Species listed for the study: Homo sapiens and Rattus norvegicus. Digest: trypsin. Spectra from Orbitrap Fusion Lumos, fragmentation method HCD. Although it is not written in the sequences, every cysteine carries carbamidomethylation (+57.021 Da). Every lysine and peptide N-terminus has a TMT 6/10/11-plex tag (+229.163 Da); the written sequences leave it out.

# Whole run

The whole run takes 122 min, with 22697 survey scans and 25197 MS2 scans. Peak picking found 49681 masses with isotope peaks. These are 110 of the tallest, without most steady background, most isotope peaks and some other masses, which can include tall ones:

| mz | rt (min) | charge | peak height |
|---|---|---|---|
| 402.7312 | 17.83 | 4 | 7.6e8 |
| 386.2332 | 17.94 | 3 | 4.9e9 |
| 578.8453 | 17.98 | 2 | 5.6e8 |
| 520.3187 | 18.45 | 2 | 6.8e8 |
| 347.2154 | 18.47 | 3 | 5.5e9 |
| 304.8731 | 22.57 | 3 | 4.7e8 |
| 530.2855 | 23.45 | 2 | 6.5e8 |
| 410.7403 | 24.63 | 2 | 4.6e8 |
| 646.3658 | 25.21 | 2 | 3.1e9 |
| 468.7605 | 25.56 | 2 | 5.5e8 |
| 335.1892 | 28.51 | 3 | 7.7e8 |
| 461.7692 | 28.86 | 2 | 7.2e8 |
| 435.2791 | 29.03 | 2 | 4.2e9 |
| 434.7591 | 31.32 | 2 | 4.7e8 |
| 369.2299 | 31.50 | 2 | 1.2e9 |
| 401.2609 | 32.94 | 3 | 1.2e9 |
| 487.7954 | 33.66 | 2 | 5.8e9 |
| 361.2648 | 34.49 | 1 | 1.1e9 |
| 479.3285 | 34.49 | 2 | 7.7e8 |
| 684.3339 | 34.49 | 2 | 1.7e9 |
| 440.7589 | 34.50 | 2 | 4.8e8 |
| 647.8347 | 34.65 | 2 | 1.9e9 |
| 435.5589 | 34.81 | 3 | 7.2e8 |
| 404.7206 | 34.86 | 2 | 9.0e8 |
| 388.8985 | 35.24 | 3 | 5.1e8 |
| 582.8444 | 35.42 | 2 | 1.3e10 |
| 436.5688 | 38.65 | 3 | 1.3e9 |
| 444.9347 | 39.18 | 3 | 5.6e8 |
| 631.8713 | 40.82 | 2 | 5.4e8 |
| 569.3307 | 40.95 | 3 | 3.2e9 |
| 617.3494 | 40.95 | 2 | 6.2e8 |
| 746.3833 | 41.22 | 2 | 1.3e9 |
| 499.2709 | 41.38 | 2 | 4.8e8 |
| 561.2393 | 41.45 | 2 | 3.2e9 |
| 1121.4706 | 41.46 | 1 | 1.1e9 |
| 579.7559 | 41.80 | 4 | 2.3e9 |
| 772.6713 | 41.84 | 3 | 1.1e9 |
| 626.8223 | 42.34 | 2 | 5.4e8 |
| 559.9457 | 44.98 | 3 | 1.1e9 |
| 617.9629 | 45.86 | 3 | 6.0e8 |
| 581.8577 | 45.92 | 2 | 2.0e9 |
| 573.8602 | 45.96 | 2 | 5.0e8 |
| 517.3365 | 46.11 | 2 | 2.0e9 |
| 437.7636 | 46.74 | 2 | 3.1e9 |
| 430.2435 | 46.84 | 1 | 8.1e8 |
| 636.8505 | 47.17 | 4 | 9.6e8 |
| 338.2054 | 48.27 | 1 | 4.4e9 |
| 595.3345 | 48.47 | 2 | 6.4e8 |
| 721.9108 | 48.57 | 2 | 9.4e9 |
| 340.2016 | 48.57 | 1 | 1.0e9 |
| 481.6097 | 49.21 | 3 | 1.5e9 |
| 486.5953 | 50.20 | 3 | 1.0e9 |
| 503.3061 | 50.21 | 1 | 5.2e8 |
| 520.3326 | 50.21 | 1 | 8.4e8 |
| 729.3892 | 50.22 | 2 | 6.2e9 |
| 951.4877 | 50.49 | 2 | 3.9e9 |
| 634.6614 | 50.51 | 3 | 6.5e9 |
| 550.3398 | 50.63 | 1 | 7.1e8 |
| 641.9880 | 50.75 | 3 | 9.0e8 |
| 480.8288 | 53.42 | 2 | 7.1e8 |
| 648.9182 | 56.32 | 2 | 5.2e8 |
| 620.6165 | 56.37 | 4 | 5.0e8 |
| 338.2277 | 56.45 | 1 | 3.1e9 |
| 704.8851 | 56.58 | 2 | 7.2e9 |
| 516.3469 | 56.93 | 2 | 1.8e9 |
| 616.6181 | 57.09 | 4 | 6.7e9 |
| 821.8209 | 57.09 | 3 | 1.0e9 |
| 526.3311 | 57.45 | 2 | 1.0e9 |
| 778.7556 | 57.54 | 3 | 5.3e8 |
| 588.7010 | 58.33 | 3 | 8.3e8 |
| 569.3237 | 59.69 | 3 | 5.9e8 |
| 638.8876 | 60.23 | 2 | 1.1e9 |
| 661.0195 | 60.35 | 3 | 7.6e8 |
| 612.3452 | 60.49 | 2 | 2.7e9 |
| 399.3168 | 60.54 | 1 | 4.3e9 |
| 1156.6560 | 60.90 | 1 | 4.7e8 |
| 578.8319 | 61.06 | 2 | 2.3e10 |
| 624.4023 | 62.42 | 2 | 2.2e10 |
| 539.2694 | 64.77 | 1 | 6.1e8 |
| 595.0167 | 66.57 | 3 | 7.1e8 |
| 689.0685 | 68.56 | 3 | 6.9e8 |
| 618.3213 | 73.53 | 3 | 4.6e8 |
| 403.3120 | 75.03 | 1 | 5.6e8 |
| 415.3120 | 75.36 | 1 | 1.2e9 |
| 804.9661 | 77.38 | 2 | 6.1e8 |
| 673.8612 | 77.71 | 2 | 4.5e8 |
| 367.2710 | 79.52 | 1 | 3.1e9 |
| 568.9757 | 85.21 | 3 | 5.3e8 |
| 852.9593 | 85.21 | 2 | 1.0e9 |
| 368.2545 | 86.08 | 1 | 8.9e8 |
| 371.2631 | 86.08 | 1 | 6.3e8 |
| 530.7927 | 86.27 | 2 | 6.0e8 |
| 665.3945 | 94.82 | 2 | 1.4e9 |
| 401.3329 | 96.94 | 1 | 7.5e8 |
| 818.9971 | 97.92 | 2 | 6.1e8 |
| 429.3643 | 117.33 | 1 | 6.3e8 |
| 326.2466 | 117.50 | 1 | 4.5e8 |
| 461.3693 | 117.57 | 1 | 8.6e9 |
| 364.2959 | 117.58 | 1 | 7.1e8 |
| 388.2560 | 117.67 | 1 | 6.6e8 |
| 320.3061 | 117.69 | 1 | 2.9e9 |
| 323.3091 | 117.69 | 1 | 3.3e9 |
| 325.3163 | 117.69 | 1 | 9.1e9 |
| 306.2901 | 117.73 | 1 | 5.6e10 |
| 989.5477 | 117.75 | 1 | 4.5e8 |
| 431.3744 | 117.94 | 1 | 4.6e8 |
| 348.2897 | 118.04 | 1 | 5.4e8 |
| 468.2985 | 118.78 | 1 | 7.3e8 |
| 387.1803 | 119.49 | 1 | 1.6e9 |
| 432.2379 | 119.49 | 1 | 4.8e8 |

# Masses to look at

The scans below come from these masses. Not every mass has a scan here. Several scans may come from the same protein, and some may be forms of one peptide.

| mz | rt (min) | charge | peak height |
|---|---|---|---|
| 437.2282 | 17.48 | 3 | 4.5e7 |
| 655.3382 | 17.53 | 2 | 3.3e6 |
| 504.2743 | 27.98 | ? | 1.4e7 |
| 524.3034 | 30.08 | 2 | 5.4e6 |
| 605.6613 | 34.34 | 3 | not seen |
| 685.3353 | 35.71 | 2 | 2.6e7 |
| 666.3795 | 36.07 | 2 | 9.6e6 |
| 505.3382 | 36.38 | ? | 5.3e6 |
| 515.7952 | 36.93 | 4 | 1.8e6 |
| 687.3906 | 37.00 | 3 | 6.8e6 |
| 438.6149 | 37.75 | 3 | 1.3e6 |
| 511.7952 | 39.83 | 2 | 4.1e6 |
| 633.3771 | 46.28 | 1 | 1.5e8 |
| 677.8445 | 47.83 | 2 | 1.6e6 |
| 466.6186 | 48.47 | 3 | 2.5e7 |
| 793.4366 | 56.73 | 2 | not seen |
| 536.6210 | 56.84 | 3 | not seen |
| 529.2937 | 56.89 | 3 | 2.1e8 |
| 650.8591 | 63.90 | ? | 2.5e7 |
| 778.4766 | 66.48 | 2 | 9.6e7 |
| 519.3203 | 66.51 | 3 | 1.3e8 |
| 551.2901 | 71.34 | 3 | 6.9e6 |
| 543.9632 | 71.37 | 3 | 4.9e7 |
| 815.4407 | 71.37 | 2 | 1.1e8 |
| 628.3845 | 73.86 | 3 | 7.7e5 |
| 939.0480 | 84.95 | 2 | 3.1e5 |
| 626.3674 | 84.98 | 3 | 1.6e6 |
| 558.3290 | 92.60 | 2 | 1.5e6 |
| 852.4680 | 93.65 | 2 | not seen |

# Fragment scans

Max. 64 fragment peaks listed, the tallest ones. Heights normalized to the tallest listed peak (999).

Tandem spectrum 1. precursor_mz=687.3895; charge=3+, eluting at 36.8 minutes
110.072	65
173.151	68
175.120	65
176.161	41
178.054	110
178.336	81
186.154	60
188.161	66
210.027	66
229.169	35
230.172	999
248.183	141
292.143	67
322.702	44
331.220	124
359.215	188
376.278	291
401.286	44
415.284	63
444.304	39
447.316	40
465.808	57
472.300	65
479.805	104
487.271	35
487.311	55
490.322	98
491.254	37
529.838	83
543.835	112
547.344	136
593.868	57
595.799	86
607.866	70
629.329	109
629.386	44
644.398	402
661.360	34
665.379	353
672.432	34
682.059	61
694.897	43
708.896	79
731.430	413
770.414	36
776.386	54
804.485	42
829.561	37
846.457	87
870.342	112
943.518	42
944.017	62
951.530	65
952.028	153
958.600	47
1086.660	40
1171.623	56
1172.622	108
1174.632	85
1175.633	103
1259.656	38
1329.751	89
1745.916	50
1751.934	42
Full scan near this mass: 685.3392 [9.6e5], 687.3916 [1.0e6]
Fragment matches: 230.172 -> intact tag, 322.702 -> y(4)(2+), 331.220 -> a(1), 359.215 -> b(1), 376.278 -> y(1), 415.284 -> b(3)(2+), 444.304 -> a(2), 472.300 -> b(2), 479.805 -> b(4)(2+), 487.311 -> int. KE, 490.322 -> y(2), 543.835 -> b(5)(2+), 547.344 -> y(3), 607.866 -> b(6)(2+), 644.398 -> y(4), 665.379 -> b(7)(2+), 708.896 -> b(8)(2+), 731.430 -> y(5), 829.561 -> b(3), 846.457 -> y(6), 958.600 -> b(4), 1086.660 -> b(5), 1329.751 -> b(7)
Top hit: ELKEQQDSPGNK
Estimated confidence: confident, 99%
Source protein: Alpha-2-antiplasmin (SERPINF2, P08697, Homo sapiens)

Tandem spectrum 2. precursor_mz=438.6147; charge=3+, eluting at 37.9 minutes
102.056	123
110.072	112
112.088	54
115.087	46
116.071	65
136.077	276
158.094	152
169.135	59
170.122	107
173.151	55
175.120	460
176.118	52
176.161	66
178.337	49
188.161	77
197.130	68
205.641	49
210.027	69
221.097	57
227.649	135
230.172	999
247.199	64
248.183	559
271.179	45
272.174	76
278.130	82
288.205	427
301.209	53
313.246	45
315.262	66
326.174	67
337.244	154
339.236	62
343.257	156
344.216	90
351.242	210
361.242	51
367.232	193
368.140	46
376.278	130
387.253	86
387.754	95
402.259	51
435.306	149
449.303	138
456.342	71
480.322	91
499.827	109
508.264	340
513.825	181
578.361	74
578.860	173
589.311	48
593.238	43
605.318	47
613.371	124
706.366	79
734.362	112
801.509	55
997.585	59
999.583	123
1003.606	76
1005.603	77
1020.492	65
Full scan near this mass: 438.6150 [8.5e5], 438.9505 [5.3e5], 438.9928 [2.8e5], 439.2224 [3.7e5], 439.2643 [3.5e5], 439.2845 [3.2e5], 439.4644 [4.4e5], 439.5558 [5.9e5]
Fragment matches: 102.056 -> E immonium, 112.088 -> R-17 immonium, 158.094 -> y(1)-17, 175.120 -> y(1), 230.172 -> intact tag, 271.179 -> y(2)-17, 288.205 -> y(2), 326.174 -> int. PVE, 344.216 -> b(1), 351.242 -> b(2)(2+), 449.303 -> b(4)(2+), 513.825 -> b(5)(2+), 613.371 -> y(5)
Top hit: NKPVELR
Estimated confidence: confident, 98%
Source protein: Netrin receptor UNC5B (UNC5B, Q8IZJ1, Homo sapiens)

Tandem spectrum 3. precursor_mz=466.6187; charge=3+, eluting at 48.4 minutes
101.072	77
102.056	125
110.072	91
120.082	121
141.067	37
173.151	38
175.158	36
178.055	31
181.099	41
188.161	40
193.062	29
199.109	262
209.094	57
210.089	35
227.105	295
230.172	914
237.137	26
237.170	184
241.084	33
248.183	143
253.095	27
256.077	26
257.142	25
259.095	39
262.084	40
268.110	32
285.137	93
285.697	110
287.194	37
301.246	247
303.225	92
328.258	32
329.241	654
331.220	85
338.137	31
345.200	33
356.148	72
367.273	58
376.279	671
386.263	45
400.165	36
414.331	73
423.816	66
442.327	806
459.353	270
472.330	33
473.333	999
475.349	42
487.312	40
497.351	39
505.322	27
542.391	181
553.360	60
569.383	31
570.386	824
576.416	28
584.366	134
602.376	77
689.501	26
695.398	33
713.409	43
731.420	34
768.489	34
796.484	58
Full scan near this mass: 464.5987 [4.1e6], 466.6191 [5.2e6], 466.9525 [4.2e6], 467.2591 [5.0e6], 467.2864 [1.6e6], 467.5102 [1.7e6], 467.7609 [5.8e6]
Fragment matches: 101.072 -> Q immonium, 102.056 -> E immonium, 199.109 -> int. PE-28, 209.094 -> int. PE-18, 227.105 -> int. PE, 230.172 -> intact tag, 237.170 -> y(2)(2+), 241.084 -> int. EE-18, 259.095 -> int. EE, 301.246 -> a(1), 329.241 -> b(1), 338.137 -> int. PEE-18, 356.148 -> int. PEE, 376.279 -> y(1), 414.331 -> a(2), 442.327 -> b(2), 473.333 -> y(2), 542.391 -> a(3), 553.360 -> b(3)-17, 570.386 -> b(3), 584.366 -> y(3)-18, 602.376 -> y(3), 713.409 -> y(4)-18, 731.420 -> y(4), 768.489 -> a(5), 796.484 -> b(5)
Top hit: VLQPEEPK
Estimated confidence: confident, 99%
Source protein: Calsyntenin-1 (CLSTN1, O94985, Homo sapiens)

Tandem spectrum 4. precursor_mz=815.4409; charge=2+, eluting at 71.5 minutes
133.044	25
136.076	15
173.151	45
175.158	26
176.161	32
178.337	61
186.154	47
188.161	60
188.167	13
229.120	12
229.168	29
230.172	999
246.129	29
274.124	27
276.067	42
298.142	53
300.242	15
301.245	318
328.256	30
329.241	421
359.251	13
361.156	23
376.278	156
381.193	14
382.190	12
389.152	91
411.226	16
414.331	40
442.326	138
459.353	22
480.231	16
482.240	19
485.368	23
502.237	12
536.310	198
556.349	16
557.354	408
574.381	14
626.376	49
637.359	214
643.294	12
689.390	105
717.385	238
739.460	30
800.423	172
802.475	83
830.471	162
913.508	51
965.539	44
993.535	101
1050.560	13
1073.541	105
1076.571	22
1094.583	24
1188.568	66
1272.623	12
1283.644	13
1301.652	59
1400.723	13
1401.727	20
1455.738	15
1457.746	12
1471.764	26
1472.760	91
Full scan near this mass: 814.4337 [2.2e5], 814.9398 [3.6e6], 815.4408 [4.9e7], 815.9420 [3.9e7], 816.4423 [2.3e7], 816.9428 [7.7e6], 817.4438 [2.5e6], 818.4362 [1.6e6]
Fragment matches: 133.044 -> C(cam) immonium, 136.076 -> Y immonium, 229.120 -> int. ID, 230.172 -> intact tag, 246.129 -> int. CL-28, 274.124 -> int. CL, 276.067 -> int. DC, 301.245 -> a(1), 329.241 -> b(1), 359.251 -> y(1)-17, 376.278 -> y(1), 389.152 -> int. IDC, 414.331 -> a(2), 442.326 -> b(2), 502.237 -> int. IDCL, 536.310 -> y(2), 557.354 -> b(3), 637.359 -> y(3), 689.390 -> a(4), 717.385 -> b(4), 800.423 -> y(4), 802.475 -> a(5), 830.471 -> b(5), 913.508 -> y(5), 965.539 -> a(6), 993.535 -> b(6), 1073.541 -> y(6), 1076.571 -> b(7)-18, 1094.583 -> b(7), 1188.568 -> y(7), 1283.644 -> y(8)-18, 1301.652 -> y(8)
Top hit: VIDCLYTCK
Estimated confidence: confident, 99%
Source protein: Calsyntenin-1 (CLSTN1, O94985, Homo sapiens)

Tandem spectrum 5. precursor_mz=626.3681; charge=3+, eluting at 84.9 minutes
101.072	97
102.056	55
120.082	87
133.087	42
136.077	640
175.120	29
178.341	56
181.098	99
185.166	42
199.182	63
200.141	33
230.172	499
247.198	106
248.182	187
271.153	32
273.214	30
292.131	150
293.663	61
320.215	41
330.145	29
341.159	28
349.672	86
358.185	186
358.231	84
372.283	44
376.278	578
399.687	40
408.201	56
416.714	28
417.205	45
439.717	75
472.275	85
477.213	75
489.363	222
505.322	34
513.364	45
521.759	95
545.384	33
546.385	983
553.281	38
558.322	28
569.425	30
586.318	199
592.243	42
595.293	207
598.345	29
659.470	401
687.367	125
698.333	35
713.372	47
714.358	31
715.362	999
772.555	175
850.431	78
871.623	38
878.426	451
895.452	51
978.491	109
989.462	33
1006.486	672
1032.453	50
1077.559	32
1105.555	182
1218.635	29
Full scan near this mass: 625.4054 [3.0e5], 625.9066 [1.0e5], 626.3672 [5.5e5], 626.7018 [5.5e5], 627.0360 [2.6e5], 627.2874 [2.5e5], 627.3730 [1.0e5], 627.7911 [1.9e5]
Fragment matches: 101.072 -> Q immonium, 102.056 -> E immonium, 136.077 -> Y immonium, 230.172 -> intact tag, 292.131 -> int. YQ, 358.231 -> b(1), 376.278 -> y(1), 472.275 -> b(2), 489.363 -> y(2), 546.385 -> y(3), 558.322 -> a(3), 586.318 -> b(3), 659.470 -> y(4), 687.367 -> a(4), 698.333 -> b(4)-17, 715.362 -> b(4), 772.555 -> y(5), 850.431 -> a(5), 871.623 -> y(6), 878.426 -> b(5), 978.491 -> a(6), 989.462 -> b(6)-17, 1006.486 -> b(6), 1077.559 -> a(7), 1105.555 -> b(7), 1218.635 -> b(8)
Top hit: QNNEYQVLLGIK
Estimated confidence: confident, 99%
Source protein: Keratin, type I cytoskeletal 23 (KRT23, Q9C075, Homo sapiens) (or a close relative)

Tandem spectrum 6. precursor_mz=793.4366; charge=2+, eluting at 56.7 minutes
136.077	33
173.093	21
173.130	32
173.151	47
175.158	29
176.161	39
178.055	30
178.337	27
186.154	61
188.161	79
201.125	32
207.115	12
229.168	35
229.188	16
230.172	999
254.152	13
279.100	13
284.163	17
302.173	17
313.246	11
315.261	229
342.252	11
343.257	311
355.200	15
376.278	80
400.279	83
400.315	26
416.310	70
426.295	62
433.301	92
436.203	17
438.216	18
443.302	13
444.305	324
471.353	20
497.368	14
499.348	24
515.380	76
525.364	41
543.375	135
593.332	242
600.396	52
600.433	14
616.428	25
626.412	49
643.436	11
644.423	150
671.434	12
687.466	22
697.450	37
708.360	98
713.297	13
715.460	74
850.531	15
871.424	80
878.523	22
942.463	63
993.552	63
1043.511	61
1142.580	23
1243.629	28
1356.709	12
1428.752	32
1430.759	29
Fragment matches: 136.077 -> Y immonium, 173.093 -> int. TA, 173.130 -> int. TV-28, 201.125 -> int. TV, 230.172 -> intact tag, 279.100 -> int. YD, 284.163 -> int. TVT-18, 302.173 -> int. TVT, 315.261 -> a(1), 343.257 -> b(1), 376.278 -> y(1), 416.310 -> a(2), 426.295 -> b(2)-18, 433.301 -> y(2), 444.305 -> b(2), 515.380 -> a(3), 525.364 -> b(3)-18, 543.375 -> b(3), 593.332 -> y(3), 616.428 -> a(4), 626.412 -> b(4)-18, 644.423 -> b(4), 687.466 -> a(5), 697.450 -> b(5)-18, 708.360 -> y(4), 715.460 -> b(5), 850.531 -> a(6), 871.424 -> y(5), 878.523 -> b(6), 942.463 -> y(6), 993.552 -> b(7), 1043.511 -> y(7), 1142.580 -> y(8), 1243.629 -> y(9)
Top hit: LTVTAYDCGK
Estimated confidence: confident, 99%
Source protein: Calsyntenin-1 (CLSTN1, O94985, Homo sapiens)

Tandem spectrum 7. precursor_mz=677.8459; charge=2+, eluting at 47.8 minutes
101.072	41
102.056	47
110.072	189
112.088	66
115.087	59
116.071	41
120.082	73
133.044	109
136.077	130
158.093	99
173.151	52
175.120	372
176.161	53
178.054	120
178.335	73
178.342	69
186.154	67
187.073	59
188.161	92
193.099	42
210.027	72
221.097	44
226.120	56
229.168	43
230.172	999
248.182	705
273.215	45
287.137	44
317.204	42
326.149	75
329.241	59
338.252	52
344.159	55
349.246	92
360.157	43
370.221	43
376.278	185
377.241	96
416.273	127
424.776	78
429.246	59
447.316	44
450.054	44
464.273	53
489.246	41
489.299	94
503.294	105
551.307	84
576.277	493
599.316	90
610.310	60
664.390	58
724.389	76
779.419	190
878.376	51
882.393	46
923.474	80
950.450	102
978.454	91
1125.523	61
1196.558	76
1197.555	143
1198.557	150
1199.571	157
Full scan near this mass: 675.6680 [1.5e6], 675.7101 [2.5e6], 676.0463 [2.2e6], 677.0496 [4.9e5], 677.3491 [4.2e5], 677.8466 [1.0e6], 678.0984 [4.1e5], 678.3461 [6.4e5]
Fragment matches: 102.056 -> E immonium, 112.088 -> R-17 immonium, 120.082 -> F immonium, 158.093 -> y(1)-17, 175.120 -> y(1), 230.172 -> intact tag, 287.137 -> y(2)-17, 344.159 -> y(3)-17, 349.246 -> a(1), 377.241 -> b(1), 464.273 -> b(2), 489.246 -> y(5), 551.307 -> b(3), 576.277 -> y(6), 664.390 -> b(4), 779.419 -> b(5), 923.474 -> b(7), 978.454 -> y(10)
Top hit: FSSLDSGAGER
Estimated confidence: confident, 99%
Source protein: Xylosyltransferase 1 (XYLT1, Q86Y38, Homo sapiens)

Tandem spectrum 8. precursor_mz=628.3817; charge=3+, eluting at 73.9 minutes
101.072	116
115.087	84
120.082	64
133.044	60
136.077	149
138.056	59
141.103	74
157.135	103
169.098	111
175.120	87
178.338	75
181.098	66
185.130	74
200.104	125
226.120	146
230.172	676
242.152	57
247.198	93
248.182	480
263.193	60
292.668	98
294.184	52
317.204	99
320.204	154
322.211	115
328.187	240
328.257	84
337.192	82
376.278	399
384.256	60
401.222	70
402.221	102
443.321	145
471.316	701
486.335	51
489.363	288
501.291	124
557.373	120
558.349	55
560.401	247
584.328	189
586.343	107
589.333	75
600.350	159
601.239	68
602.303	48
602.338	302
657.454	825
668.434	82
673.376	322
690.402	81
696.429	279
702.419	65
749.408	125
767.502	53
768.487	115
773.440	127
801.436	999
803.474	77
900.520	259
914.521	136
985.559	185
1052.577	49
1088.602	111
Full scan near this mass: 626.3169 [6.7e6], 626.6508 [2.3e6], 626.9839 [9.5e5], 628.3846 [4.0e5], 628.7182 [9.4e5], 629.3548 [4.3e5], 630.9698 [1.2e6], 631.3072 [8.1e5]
Fragment matches: 101.072 -> Q immonium, 230.172 -> intact tag, 376.278 -> y(1), 402.221 -> b(2), 489.363 -> y(2), 501.291 -> b(3), 560.401 -> y(3), 584.328 -> b(4)-18, 602.338 -> b(4), 657.454 -> y(4), 673.376 -> b(5), 768.487 -> y(5)-17, 773.440 -> a(6), 801.436 -> b(6), 914.521 -> b(7), 985.559 -> b(8)
Top hit: GDVTAQIALQPALK
Estimated confidence: confident, 99%
Source protein: Superoxide dismutase [Mn], mitochondrial (SOD2, P04179, Homo sapiens)

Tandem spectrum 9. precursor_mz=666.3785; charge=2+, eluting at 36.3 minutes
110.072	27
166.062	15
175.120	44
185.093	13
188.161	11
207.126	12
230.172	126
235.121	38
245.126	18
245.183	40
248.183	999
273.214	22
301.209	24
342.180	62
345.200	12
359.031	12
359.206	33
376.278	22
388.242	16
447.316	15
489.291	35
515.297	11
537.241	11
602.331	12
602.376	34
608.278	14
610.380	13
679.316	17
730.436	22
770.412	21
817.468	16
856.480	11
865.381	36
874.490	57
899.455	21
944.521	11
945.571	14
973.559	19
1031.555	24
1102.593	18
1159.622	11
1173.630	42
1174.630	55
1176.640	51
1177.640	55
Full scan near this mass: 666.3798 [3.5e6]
Fragment matches: 175.120 -> y(1), 230.172 -> intact tag, 245.126 -> y(2)-17, 273.214 -> a(1), 301.209 -> b(1), 342.180 -> y(3)-17, 359.206 -> y(3), 388.242 -> b(2), 489.291 -> b(3), 515.297 -> y(5), 602.331 -> y(6), 602.376 -> b(4), 730.436 -> b(5), 817.468 -> b(6), 856.480 -> b(7)-18, 874.490 -> b(7), 944.521 -> y(9), 973.559 -> b(8), 1031.555 -> y(10)
Top hit: ASTLQSGVPSR
Estimated confidence: confident, 99%
Source protein: Immunoglobulin kappa variable 1-27 (IGKV1-27, A0A075B6S5, Homo sapiens) (or a close relative)

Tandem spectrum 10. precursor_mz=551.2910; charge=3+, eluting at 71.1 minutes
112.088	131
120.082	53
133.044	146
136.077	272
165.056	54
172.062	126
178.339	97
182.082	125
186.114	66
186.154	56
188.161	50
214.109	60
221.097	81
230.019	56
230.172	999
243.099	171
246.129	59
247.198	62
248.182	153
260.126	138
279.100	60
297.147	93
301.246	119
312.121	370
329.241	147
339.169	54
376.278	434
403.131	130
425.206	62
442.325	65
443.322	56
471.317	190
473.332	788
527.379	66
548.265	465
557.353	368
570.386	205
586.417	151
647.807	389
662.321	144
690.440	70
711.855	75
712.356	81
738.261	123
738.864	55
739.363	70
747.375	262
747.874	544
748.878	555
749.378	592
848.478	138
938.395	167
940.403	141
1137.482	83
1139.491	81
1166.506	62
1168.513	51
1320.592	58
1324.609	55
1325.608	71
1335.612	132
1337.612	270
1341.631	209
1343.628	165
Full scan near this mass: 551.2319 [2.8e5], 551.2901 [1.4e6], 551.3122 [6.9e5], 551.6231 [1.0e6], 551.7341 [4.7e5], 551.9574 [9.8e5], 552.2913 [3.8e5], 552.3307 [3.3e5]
Fragment matches: nothing assigned
Top hit: unidentified

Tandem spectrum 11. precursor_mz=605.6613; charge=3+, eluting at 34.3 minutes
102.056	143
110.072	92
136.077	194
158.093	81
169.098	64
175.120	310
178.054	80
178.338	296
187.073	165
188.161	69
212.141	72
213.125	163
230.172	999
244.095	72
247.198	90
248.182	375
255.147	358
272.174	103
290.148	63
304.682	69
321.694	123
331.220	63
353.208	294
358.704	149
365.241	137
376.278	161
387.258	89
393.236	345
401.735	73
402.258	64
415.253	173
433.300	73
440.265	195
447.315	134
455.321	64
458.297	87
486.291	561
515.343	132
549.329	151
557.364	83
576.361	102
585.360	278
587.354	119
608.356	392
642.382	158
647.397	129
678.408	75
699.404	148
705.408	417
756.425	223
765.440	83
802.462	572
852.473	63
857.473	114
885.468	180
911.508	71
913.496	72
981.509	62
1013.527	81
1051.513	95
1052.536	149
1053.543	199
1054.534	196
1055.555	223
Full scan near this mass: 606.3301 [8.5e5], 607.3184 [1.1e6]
Fragment matches: 102.056 -> E immonium, 158.093 -> y(1)-17, 169.098 -> int. PA, 175.120 -> y(1), 187.073 -> int. GE, 230.172 -> intact tag, 244.095 -> int. GGE, 255.147 -> y(2)-17, 272.174 -> y(2), 304.682 -> y(6)(2+), 353.208 -> y(7)(2+), 387.258 -> a(3), 401.735 -> y(8)(2+), 415.253 -> b(3), 440.265 -> y(4), 458.297 -> a(4), 486.291 -> b(4), 557.364 -> a(5), 585.360 -> b(5), 608.356 -> y(6), 642.382 -> b(6), 699.404 -> b(7), 705.408 -> y(7), 756.425 -> b(8), 802.462 -> y(8), 857.473 -> a(9), 885.468 -> b(9), 913.496 -> y(9)-17, 1013.527 -> b(10)
Top hit: GGAAVGGGEQPPPAPAPR
Estimated confidence: confident, 99%
Source protein: Xylosyltransferase 1 (XYLT1, Q86Y38, Homo sapiens)

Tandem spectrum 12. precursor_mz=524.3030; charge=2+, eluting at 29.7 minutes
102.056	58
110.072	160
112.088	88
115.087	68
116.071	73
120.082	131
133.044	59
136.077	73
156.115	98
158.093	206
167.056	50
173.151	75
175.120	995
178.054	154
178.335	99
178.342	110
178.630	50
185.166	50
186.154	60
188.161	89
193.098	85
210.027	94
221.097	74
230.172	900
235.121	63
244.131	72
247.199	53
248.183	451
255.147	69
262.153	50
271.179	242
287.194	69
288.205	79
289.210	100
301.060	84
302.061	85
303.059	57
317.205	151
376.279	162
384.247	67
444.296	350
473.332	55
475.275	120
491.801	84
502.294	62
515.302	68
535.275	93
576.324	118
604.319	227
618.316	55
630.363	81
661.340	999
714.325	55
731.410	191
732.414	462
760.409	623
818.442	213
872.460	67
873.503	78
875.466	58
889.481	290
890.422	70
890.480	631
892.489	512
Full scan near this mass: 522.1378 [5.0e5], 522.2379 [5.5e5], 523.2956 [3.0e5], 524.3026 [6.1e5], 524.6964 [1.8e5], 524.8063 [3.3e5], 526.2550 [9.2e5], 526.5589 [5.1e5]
Fragment matches: 102.056 -> E immonium, 112.088 -> R-17 immonium, 158.093 -> y(1)-17, 175.120 -> y(1), 230.172 -> intact tag, 271.179 -> y(2)-17, 288.205 -> y(2), 289.210 -> a(1), 317.205 -> b(1), 444.296 -> y(4), 475.275 -> b(3), 515.302 -> precursor-18(2+), 576.324 -> a(4), 604.319 -> b(4), 630.363 -> y(6), 661.340 -> b(5), 731.410 -> y(7), 732.414 -> a(6), 760.409 -> b(6)
Top hit: STGEGVIR
Estimated confidence: confident, 99%
Source protein: Calsyntenin-1 (CLSTN1, O94985, Homo sapiens)

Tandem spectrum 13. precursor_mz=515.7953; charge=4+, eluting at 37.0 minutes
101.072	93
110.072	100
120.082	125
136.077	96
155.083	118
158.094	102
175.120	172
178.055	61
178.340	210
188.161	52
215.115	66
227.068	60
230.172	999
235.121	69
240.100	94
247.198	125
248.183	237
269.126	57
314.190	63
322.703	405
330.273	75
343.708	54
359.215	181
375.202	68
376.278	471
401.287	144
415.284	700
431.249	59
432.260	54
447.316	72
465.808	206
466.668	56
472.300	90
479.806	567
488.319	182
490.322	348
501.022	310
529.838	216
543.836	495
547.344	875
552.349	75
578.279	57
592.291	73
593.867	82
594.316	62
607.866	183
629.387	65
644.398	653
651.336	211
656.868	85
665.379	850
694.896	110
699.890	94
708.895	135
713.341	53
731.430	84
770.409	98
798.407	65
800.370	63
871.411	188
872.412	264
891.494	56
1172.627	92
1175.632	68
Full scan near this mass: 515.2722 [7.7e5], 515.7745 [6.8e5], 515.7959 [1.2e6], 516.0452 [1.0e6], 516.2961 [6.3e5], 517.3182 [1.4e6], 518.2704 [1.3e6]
The same neutral mass as scan 1, at another charge and at about the same time. The peaks in common include scan 1's b(7)(2+), b(8)(2+), y(1), y(2), y(3), y(4), y(4)(2+) and y(5).
Fragment matches: 101.072 -> Q immonium, 155.083 -> int. PG, 230.172 -> intact tag, 269.126 -> int. PGN, 314.190 -> y(4)-17(2+), 322.703 -> y(4)(2+), 359.215 -> b(1), 376.278 -> y(1), 415.284 -> b(3)(2+), 472.300 -> b(2), 479.806 -> b(4)(2+), 490.322 -> y(2), 543.836 -> b(5)(2+), 547.344 -> y(3), 607.866 -> b(6)(2+), 644.398 -> y(4), 656.868 -> b(7)-17(2+), 665.379 -> b(7)(2+), 699.890 -> b(8)-18(2+), 708.895 -> b(8)(2+), 731.430 -> y(5)
Top hit: ELKEQQDSPGNK
Estimated confidence: confident, 99%
Source protein: Alpha-2-antiplasmin (SERPINF2, P08697, Homo sapiens)

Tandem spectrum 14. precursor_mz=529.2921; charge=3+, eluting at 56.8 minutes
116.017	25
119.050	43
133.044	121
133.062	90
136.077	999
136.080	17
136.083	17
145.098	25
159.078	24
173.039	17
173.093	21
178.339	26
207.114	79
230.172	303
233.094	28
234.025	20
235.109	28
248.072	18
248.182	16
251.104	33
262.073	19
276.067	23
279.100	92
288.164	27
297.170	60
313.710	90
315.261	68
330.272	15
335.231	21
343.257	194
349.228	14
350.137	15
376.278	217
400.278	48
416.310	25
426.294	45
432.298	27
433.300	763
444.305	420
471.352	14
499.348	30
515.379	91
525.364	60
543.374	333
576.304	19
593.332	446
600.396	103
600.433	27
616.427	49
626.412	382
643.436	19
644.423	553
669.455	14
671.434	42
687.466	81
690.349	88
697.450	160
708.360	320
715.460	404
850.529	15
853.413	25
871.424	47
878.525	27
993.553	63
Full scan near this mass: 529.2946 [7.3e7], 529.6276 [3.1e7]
Same neutral mass as scan 6, at another charge and at about the same time. Recurring here: scan 6's b(5), b(6), b(7), y(1), y(2), y(3), y(4) and y(5).
Fragment matches: 133.044 -> C(cam) immonium, 136.077 -> Y immonium, 145.098 -> int. TA-28, 173.093 -> int. TA, 207.114 -> int. AY-28, 230.172 -> intact tag, 235.109 -> int. AY, 248.072 -> int. DC-28, 251.104 -> int. YD-28, 276.067 -> int. DC, 279.100 -> int. YD, 297.170 -> y(3)(2+), 315.261 -> a(1), 343.257 -> b(1), 350.137 -> int. AYD, 376.278 -> y(1), 416.310 -> a(2), 426.294 -> b(2)-18, 433.300 -> y(2), 444.305 -> b(2), 515.379 -> a(3), 525.364 -> b(3)-18, 543.374 -> b(3), 576.304 -> y(3)-17, 593.332 -> y(3), 616.427 -> a(4), 626.412 -> b(4)-18, 644.423 -> b(4), 687.466 -> a(5), 690.349 -> y(4)-18, 697.450 -> b(5)-18, 708.360 -> y(4), 715.460 -> b(5), 850.529 -> a(6), 853.413 -> y(5)-18, 871.424 -> y(5), 878.525 -> b(6), 993.553 -> b(7)
Top hit: LTVTAYDCGK
Estimated confidence: confident, 99%
Source protein: Calsyntenin-1 (CLSTN1, O94985, Homo sapiens)

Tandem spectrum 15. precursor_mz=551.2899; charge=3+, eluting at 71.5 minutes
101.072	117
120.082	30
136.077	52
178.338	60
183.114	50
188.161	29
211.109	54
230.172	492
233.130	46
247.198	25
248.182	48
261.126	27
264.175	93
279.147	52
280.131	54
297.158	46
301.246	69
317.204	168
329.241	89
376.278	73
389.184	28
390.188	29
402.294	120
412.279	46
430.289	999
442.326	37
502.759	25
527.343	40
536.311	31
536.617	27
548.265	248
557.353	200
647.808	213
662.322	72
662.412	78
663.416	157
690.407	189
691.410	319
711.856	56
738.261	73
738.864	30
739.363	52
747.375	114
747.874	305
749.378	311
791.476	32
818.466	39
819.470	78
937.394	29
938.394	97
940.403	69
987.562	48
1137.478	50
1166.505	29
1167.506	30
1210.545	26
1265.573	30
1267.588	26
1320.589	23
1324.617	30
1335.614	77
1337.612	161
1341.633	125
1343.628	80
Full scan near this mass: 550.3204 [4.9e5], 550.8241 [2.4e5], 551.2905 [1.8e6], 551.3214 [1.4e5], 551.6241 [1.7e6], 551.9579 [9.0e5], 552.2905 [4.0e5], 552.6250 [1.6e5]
Fragment matches: 136.077 -> Y immonium, 230.172 -> intact tag, 301.246 -> a(1), 329.241 -> b(1), 376.278 -> y(1), 442.326 -> b(2), 536.311 -> y(2), 662.322 -> y(8)(2+), 739.363 -> b(4), 1210.545 -> y(7)
Top hit: VIDCLYTCK with a sodium ion in place of a proton (+21.982 Da); the site is not settled
Estimated confidence: possible, 40%
Source protein: Calsyntenin-1 (CLSTN1, O94985, Homo sapiens), if the peptide is right

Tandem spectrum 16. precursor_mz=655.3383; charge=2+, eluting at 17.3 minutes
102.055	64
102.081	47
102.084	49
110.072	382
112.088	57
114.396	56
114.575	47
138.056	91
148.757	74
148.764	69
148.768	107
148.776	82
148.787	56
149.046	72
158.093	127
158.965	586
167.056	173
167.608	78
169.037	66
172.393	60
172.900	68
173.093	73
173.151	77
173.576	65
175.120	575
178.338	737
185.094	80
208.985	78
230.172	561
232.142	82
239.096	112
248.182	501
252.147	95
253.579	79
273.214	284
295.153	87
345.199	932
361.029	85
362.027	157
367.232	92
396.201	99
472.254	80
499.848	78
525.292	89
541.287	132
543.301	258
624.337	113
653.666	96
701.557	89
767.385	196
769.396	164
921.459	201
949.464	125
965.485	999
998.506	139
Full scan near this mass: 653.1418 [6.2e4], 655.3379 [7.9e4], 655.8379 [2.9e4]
Fragment matches: 102.055 -> E immonium, 110.072 -> H immonium, 112.088 -> R-17 immonium, 158.093 -> y(1)-17, 175.120 -> y(1), 230.172 -> intact tag, 295.153 -> y(2)-17, 345.199 -> b(1), 396.201 -> y(3)-17, 525.292 -> b(3)-18, 541.287 -> y(4), 543.301 -> b(3), 767.385 -> y(6), 769.396 -> b(5), 965.485 -> y(8), 998.506 -> b(7)
Top hit: DPTPEQTHR
Estimated confidence: probable, 95%
Source protein: Alpha-2-antiplasmin (SERPINF2, P08697, Homo sapiens)

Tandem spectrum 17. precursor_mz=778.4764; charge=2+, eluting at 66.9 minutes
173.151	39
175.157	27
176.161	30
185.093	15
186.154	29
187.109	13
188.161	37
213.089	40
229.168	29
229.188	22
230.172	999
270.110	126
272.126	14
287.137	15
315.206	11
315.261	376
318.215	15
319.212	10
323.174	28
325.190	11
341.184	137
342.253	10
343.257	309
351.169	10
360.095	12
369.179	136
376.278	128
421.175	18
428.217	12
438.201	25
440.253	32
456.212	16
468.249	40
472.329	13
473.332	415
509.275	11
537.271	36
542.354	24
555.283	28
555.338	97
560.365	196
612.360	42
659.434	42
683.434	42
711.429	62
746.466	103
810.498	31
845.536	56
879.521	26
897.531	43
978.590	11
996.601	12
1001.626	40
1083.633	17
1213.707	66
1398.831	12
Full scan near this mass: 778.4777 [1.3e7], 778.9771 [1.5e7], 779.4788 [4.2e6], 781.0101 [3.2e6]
Fragment matches: 185.093 -> int. SP, 187.109 -> int. VS, 213.089 -> int. PD, 230.172 -> intact tag, 270.110 -> int. PDG, 272.126 -> int. DGV, 315.261 -> a(1), 343.257 -> b(1), 369.179 -> int. PDGV, 376.278 -> y(1), 468.249 -> int. PDGVV, 473.332 -> y(2), 542.354 -> y(3)-18, 555.283 -> int. PDGVVS, 555.338 -> b(3), 560.365 -> y(3), 612.360 -> b(4), 659.434 -> y(4), 683.434 -> a(5), 711.429 -> b(5), 746.466 -> y(5), 810.498 -> b(6), 845.536 -> y(6), 879.521 -> b(7)-18, 897.531 -> b(7), 978.590 -> b(8)-18, 996.601 -> b(8), 1001.626 -> y(8), 1083.633 -> b(9), 1213.707 -> y(10)
Top hit: IPDGVVSVSPK
Estimated confidence: confident, 99%
Source protein: Calsyntenin-1 (CLSTN1, O94985, Homo sapiens)

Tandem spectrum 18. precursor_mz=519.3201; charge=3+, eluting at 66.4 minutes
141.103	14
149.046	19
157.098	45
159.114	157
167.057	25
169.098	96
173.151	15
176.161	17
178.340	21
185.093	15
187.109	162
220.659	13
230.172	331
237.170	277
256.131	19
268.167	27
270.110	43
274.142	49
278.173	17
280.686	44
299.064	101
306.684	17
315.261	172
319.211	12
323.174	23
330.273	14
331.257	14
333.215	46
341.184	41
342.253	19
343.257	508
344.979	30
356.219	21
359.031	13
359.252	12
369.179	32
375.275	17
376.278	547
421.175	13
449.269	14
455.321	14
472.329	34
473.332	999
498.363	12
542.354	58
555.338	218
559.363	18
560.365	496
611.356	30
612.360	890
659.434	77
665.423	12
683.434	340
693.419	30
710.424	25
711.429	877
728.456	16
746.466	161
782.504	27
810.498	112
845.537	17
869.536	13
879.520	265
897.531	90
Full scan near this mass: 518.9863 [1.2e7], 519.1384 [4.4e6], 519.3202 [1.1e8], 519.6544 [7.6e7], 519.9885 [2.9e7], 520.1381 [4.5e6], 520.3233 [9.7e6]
The same neutral mass as scan 17, in a different charge state and at about the same time. Recurring here: that scan's b(6), b(7), y(1), y(2), y(3), y(4), y(5) and y(6).
Fragment matches: 157.098 -> int. GV, 159.114 -> int. VS-28, 169.098 -> int. VS-18, 185.093 -> int. SP, 187.109 -> int. VS, 230.172 -> intact tag, 237.170 -> y(2)(2+), 256.131 -> int. SVS-18, 270.110 -> int. PDG, 274.142 -> int. SVS, 280.686 -> y(3)(2+), 315.261 -> a(1), 343.257 -> b(1), 359.252 -> y(1)-17, 369.179 -> int. PDGV, 376.278 -> y(1), 455.321 -> y(2)-18, 473.332 -> y(2), 542.354 -> y(3)-18, 555.338 -> b(3), 560.365 -> y(3), 612.360 -> b(4), 659.434 -> y(4), 683.434 -> a(5), 693.419 -> b(5)-18, 711.429 -> b(5), 728.456 -> y(5)-18, 746.466 -> y(5), 782.504 -> a(6), 810.498 -> b(6), 845.537 -> y(6), 869.536 -> a(7), 879.520 -> b(7)-18, 897.531 -> b(7)
Top hit: IPDGVVSVSPK
Estimated confidence: confident, 99%
Source protein: Calsyntenin-1 (CLSTN1, O94985, Homo sapiens)

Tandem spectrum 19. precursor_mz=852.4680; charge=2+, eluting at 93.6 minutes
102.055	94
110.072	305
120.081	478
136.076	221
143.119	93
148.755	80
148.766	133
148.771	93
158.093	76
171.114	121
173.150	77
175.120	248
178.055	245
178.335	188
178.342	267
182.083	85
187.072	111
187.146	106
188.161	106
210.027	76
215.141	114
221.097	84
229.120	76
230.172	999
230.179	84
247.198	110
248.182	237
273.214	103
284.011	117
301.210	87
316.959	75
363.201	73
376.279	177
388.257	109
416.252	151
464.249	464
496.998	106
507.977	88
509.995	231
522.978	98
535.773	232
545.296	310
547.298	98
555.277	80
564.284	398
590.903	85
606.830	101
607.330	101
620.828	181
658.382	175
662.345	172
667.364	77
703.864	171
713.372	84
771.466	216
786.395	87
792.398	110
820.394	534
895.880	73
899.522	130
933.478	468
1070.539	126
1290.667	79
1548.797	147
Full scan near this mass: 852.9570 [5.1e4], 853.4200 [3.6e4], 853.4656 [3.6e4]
Fragment matches: 102.055 -> E immonium, 158.093 -> y(1)-17, 175.120 -> y(1), 230.172 -> intact tag, 363.201 -> y(3), 388.257 -> a(1), 416.252 -> b(1), 464.249 -> y(4), 545.296 -> b(2), 658.382 -> b(3), 771.466 -> b(4), 899.522 -> b(5), 933.478 -> y(8)
Top hit: WELLQQVNTSTR
Estimated confidence: confident, 99%
Source protein: Keratin, type II cytoskeletal 1b (Krt77, Q6IG01, Rattus norvegicus) (or a close relative)

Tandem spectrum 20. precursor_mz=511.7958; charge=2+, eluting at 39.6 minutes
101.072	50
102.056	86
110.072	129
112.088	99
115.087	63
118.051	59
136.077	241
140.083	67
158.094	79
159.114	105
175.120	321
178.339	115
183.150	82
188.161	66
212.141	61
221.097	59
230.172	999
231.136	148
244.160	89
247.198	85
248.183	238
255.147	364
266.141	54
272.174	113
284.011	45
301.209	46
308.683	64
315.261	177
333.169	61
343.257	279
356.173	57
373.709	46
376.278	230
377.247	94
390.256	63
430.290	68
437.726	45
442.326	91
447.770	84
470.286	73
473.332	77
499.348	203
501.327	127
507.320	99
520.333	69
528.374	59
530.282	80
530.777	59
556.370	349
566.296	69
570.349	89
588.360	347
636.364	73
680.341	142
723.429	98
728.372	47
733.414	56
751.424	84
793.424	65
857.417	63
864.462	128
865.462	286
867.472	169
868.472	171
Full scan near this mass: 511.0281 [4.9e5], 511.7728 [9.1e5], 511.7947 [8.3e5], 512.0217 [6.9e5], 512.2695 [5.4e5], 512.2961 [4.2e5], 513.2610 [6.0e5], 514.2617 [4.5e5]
Fragment matches: 112.088 -> R-17 immonium, 136.077 -> Y immonium, 158.094 -> y(1)-17, 175.120 -> y(1), 230.172 -> intact tag, 255.147 -> y(2)-17, 272.174 -> y(2), 315.261 -> a(1), 343.257 -> b(1), 430.290 -> b(2), 473.332 -> a(3), 501.327 -> b(3), 570.349 -> b(4)-18, 588.360 -> b(4), 680.341 -> y(6), 723.429 -> a(5), 733.414 -> b(5)-18, 751.424 -> b(5)
Top hit: ISASYPR
Estimated confidence: confident, 99%
Source protein: Glycoprotein endo-alpha-1,2-mannosidase-like protein (MANEAL, Q5VSG8, Homo sapiens)

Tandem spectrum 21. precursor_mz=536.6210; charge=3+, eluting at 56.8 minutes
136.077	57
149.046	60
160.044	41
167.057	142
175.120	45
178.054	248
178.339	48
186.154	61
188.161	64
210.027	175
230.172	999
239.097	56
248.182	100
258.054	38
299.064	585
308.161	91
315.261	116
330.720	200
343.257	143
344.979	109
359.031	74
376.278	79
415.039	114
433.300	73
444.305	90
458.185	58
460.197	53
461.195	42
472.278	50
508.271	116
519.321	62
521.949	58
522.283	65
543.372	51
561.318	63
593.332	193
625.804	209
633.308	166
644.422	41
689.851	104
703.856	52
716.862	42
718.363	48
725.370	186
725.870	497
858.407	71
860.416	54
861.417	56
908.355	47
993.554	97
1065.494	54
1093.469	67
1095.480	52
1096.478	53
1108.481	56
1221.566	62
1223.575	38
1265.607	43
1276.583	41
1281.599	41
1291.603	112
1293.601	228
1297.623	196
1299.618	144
Fragment matches: 136.077 -> Y immonium, 230.172 -> intact tag, 315.261 -> a(1), 343.257 -> b(1), 376.278 -> y(1), 433.300 -> y(2), 444.305 -> b(2), 543.372 -> b(3), 593.332 -> y(3), 633.308 -> y(9)(2+), 644.422 -> b(4), 1065.494 -> y(7), 1265.607 -> y(9)
Top hit: LTVTAYDCGK and a sodium ion in place of a proton (+21.982 Da), position not fixed by the fragments
Estimated confidence: possible, 40%
Source protein: Calsyntenin-1 (CLSTN1, O94985, Homo sapiens), if the peptide is right

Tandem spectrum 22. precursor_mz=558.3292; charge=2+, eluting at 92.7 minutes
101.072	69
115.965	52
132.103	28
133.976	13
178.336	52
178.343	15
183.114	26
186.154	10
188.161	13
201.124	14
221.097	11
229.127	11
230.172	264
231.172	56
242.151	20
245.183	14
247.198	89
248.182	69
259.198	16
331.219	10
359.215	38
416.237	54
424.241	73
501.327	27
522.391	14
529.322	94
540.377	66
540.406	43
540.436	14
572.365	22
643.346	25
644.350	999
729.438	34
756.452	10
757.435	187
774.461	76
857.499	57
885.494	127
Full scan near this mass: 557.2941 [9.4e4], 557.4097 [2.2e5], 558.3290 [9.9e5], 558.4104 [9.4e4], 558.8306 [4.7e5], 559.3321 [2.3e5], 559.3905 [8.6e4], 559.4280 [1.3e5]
Fragment matches: 101.072 -> Q immonium, 132.103 -> y(1), 230.172 -> intact tag, 231.172 -> y(2), 242.151 -> int. LQ, 331.219 -> a(1), 359.215 -> b(1), 416.237 -> b(2), 501.327 -> a(3), 529.322 -> b(3), 644.350 -> b(4), 729.438 -> a(5), 757.435 -> b(5), 857.499 -> a(6), 885.494 -> b(6)
Top hit: EGLDLQVL
Estimated confidence: confident, 99%
Source protein: Calsyntenin-1 (CLSTN1, O94985, Homo sapiens)

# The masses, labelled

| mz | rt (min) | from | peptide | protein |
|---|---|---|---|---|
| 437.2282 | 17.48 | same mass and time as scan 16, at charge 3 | DPTPEQTHR | SERPINF2 |
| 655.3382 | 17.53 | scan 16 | DPTPEQTHR | SERPINF2 |
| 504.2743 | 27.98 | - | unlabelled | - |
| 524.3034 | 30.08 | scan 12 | STGEGVIR | CLSTN1 |
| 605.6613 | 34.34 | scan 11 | GGAAVGGGEQPPPAPAPR | XYLT1 |
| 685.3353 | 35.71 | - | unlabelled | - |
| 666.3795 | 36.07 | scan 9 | ASTLQSGVPSR | IGKV1-27 (or a close relative) |
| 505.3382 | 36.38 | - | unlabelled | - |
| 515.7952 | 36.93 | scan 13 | ELKEQQDSPGNK | SERPINF2 |
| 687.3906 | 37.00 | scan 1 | ELKEQQDSPGNK | SERPINF2 |
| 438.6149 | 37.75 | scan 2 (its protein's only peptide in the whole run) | NKPVELR | UNC5B (rests on one peptide) |
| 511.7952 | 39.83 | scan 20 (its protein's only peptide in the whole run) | ISASYPR | MANEAL (rests on one peptide) |
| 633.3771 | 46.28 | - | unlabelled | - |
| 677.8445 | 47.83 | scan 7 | FSSLDSGAGER | XYLT1 |
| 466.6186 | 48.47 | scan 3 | VLQPEEPK | CLSTN1 |
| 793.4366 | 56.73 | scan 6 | LTVTAYDCGK | CLSTN1 |
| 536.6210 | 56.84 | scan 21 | LTVTAYDCGK + a sodium ion in place of a proton (+21.982 Da) (site open) (only a guess) | CLSTN1, if the peptide is right |
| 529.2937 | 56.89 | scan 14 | LTVTAYDCGK | CLSTN1 |
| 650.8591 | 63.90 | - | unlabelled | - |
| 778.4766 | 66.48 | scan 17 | IPDGVVSVSPK | CLSTN1 |
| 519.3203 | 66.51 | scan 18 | IPDGVVSVSPK | CLSTN1 |
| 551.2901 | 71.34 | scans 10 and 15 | VIDCLYTCK + a sodium ion in place of a proton (+21.982 Da) (site open) (only a guess) | CLSTN1, if the peptide is right |
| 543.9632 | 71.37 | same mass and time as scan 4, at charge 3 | VIDCLYTCK | CLSTN1 |
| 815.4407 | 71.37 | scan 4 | VIDCLYTCK | CLSTN1 |
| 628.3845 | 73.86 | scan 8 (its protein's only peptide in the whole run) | GDVTAQIALQPALK | SOD2 (rests on one peptide) |
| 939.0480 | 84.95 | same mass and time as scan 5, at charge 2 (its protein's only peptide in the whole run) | QNNEYQVLLGIK | KRT23 (or a close relative) (rests on one peptide) |
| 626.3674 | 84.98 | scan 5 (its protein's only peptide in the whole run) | QNNEYQVLLGIK | KRT23 (or a close relative) (rests on one peptide) |
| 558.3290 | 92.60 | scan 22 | EGLDLQVL | CLSTN1 |
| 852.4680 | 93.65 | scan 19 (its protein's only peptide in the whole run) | WELLQQVNTSTR | Krt77 (or a close relative) (rests on one peptide) |

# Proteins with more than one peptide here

- Scans 1, 13 and 16: 2 peptides of Alpha-2-antiplasmin (SERPINF2, P08697, Homo sapiens). These scans cover residues 73-81 and 443-454 of its 491 residues.
- Scans 3, 4, 6, 12, 14, 17, 18 and 22: 6 peptides of Calsyntenin-1 (CLSTN1, O94985, Homo sapiens). These scans cover residues 104-111, 235-244, 373-383, 554-570 and 647-654 of its 981 residues. Scans 15 and 21 may belong here too.
- Scans 7 and 11: 2 peptides of Xylosyltransferase 1 (XYLT1, Q86Y38, Homo sapiens). These scans cover residues 35-45 and 47-64 of its 959 residues.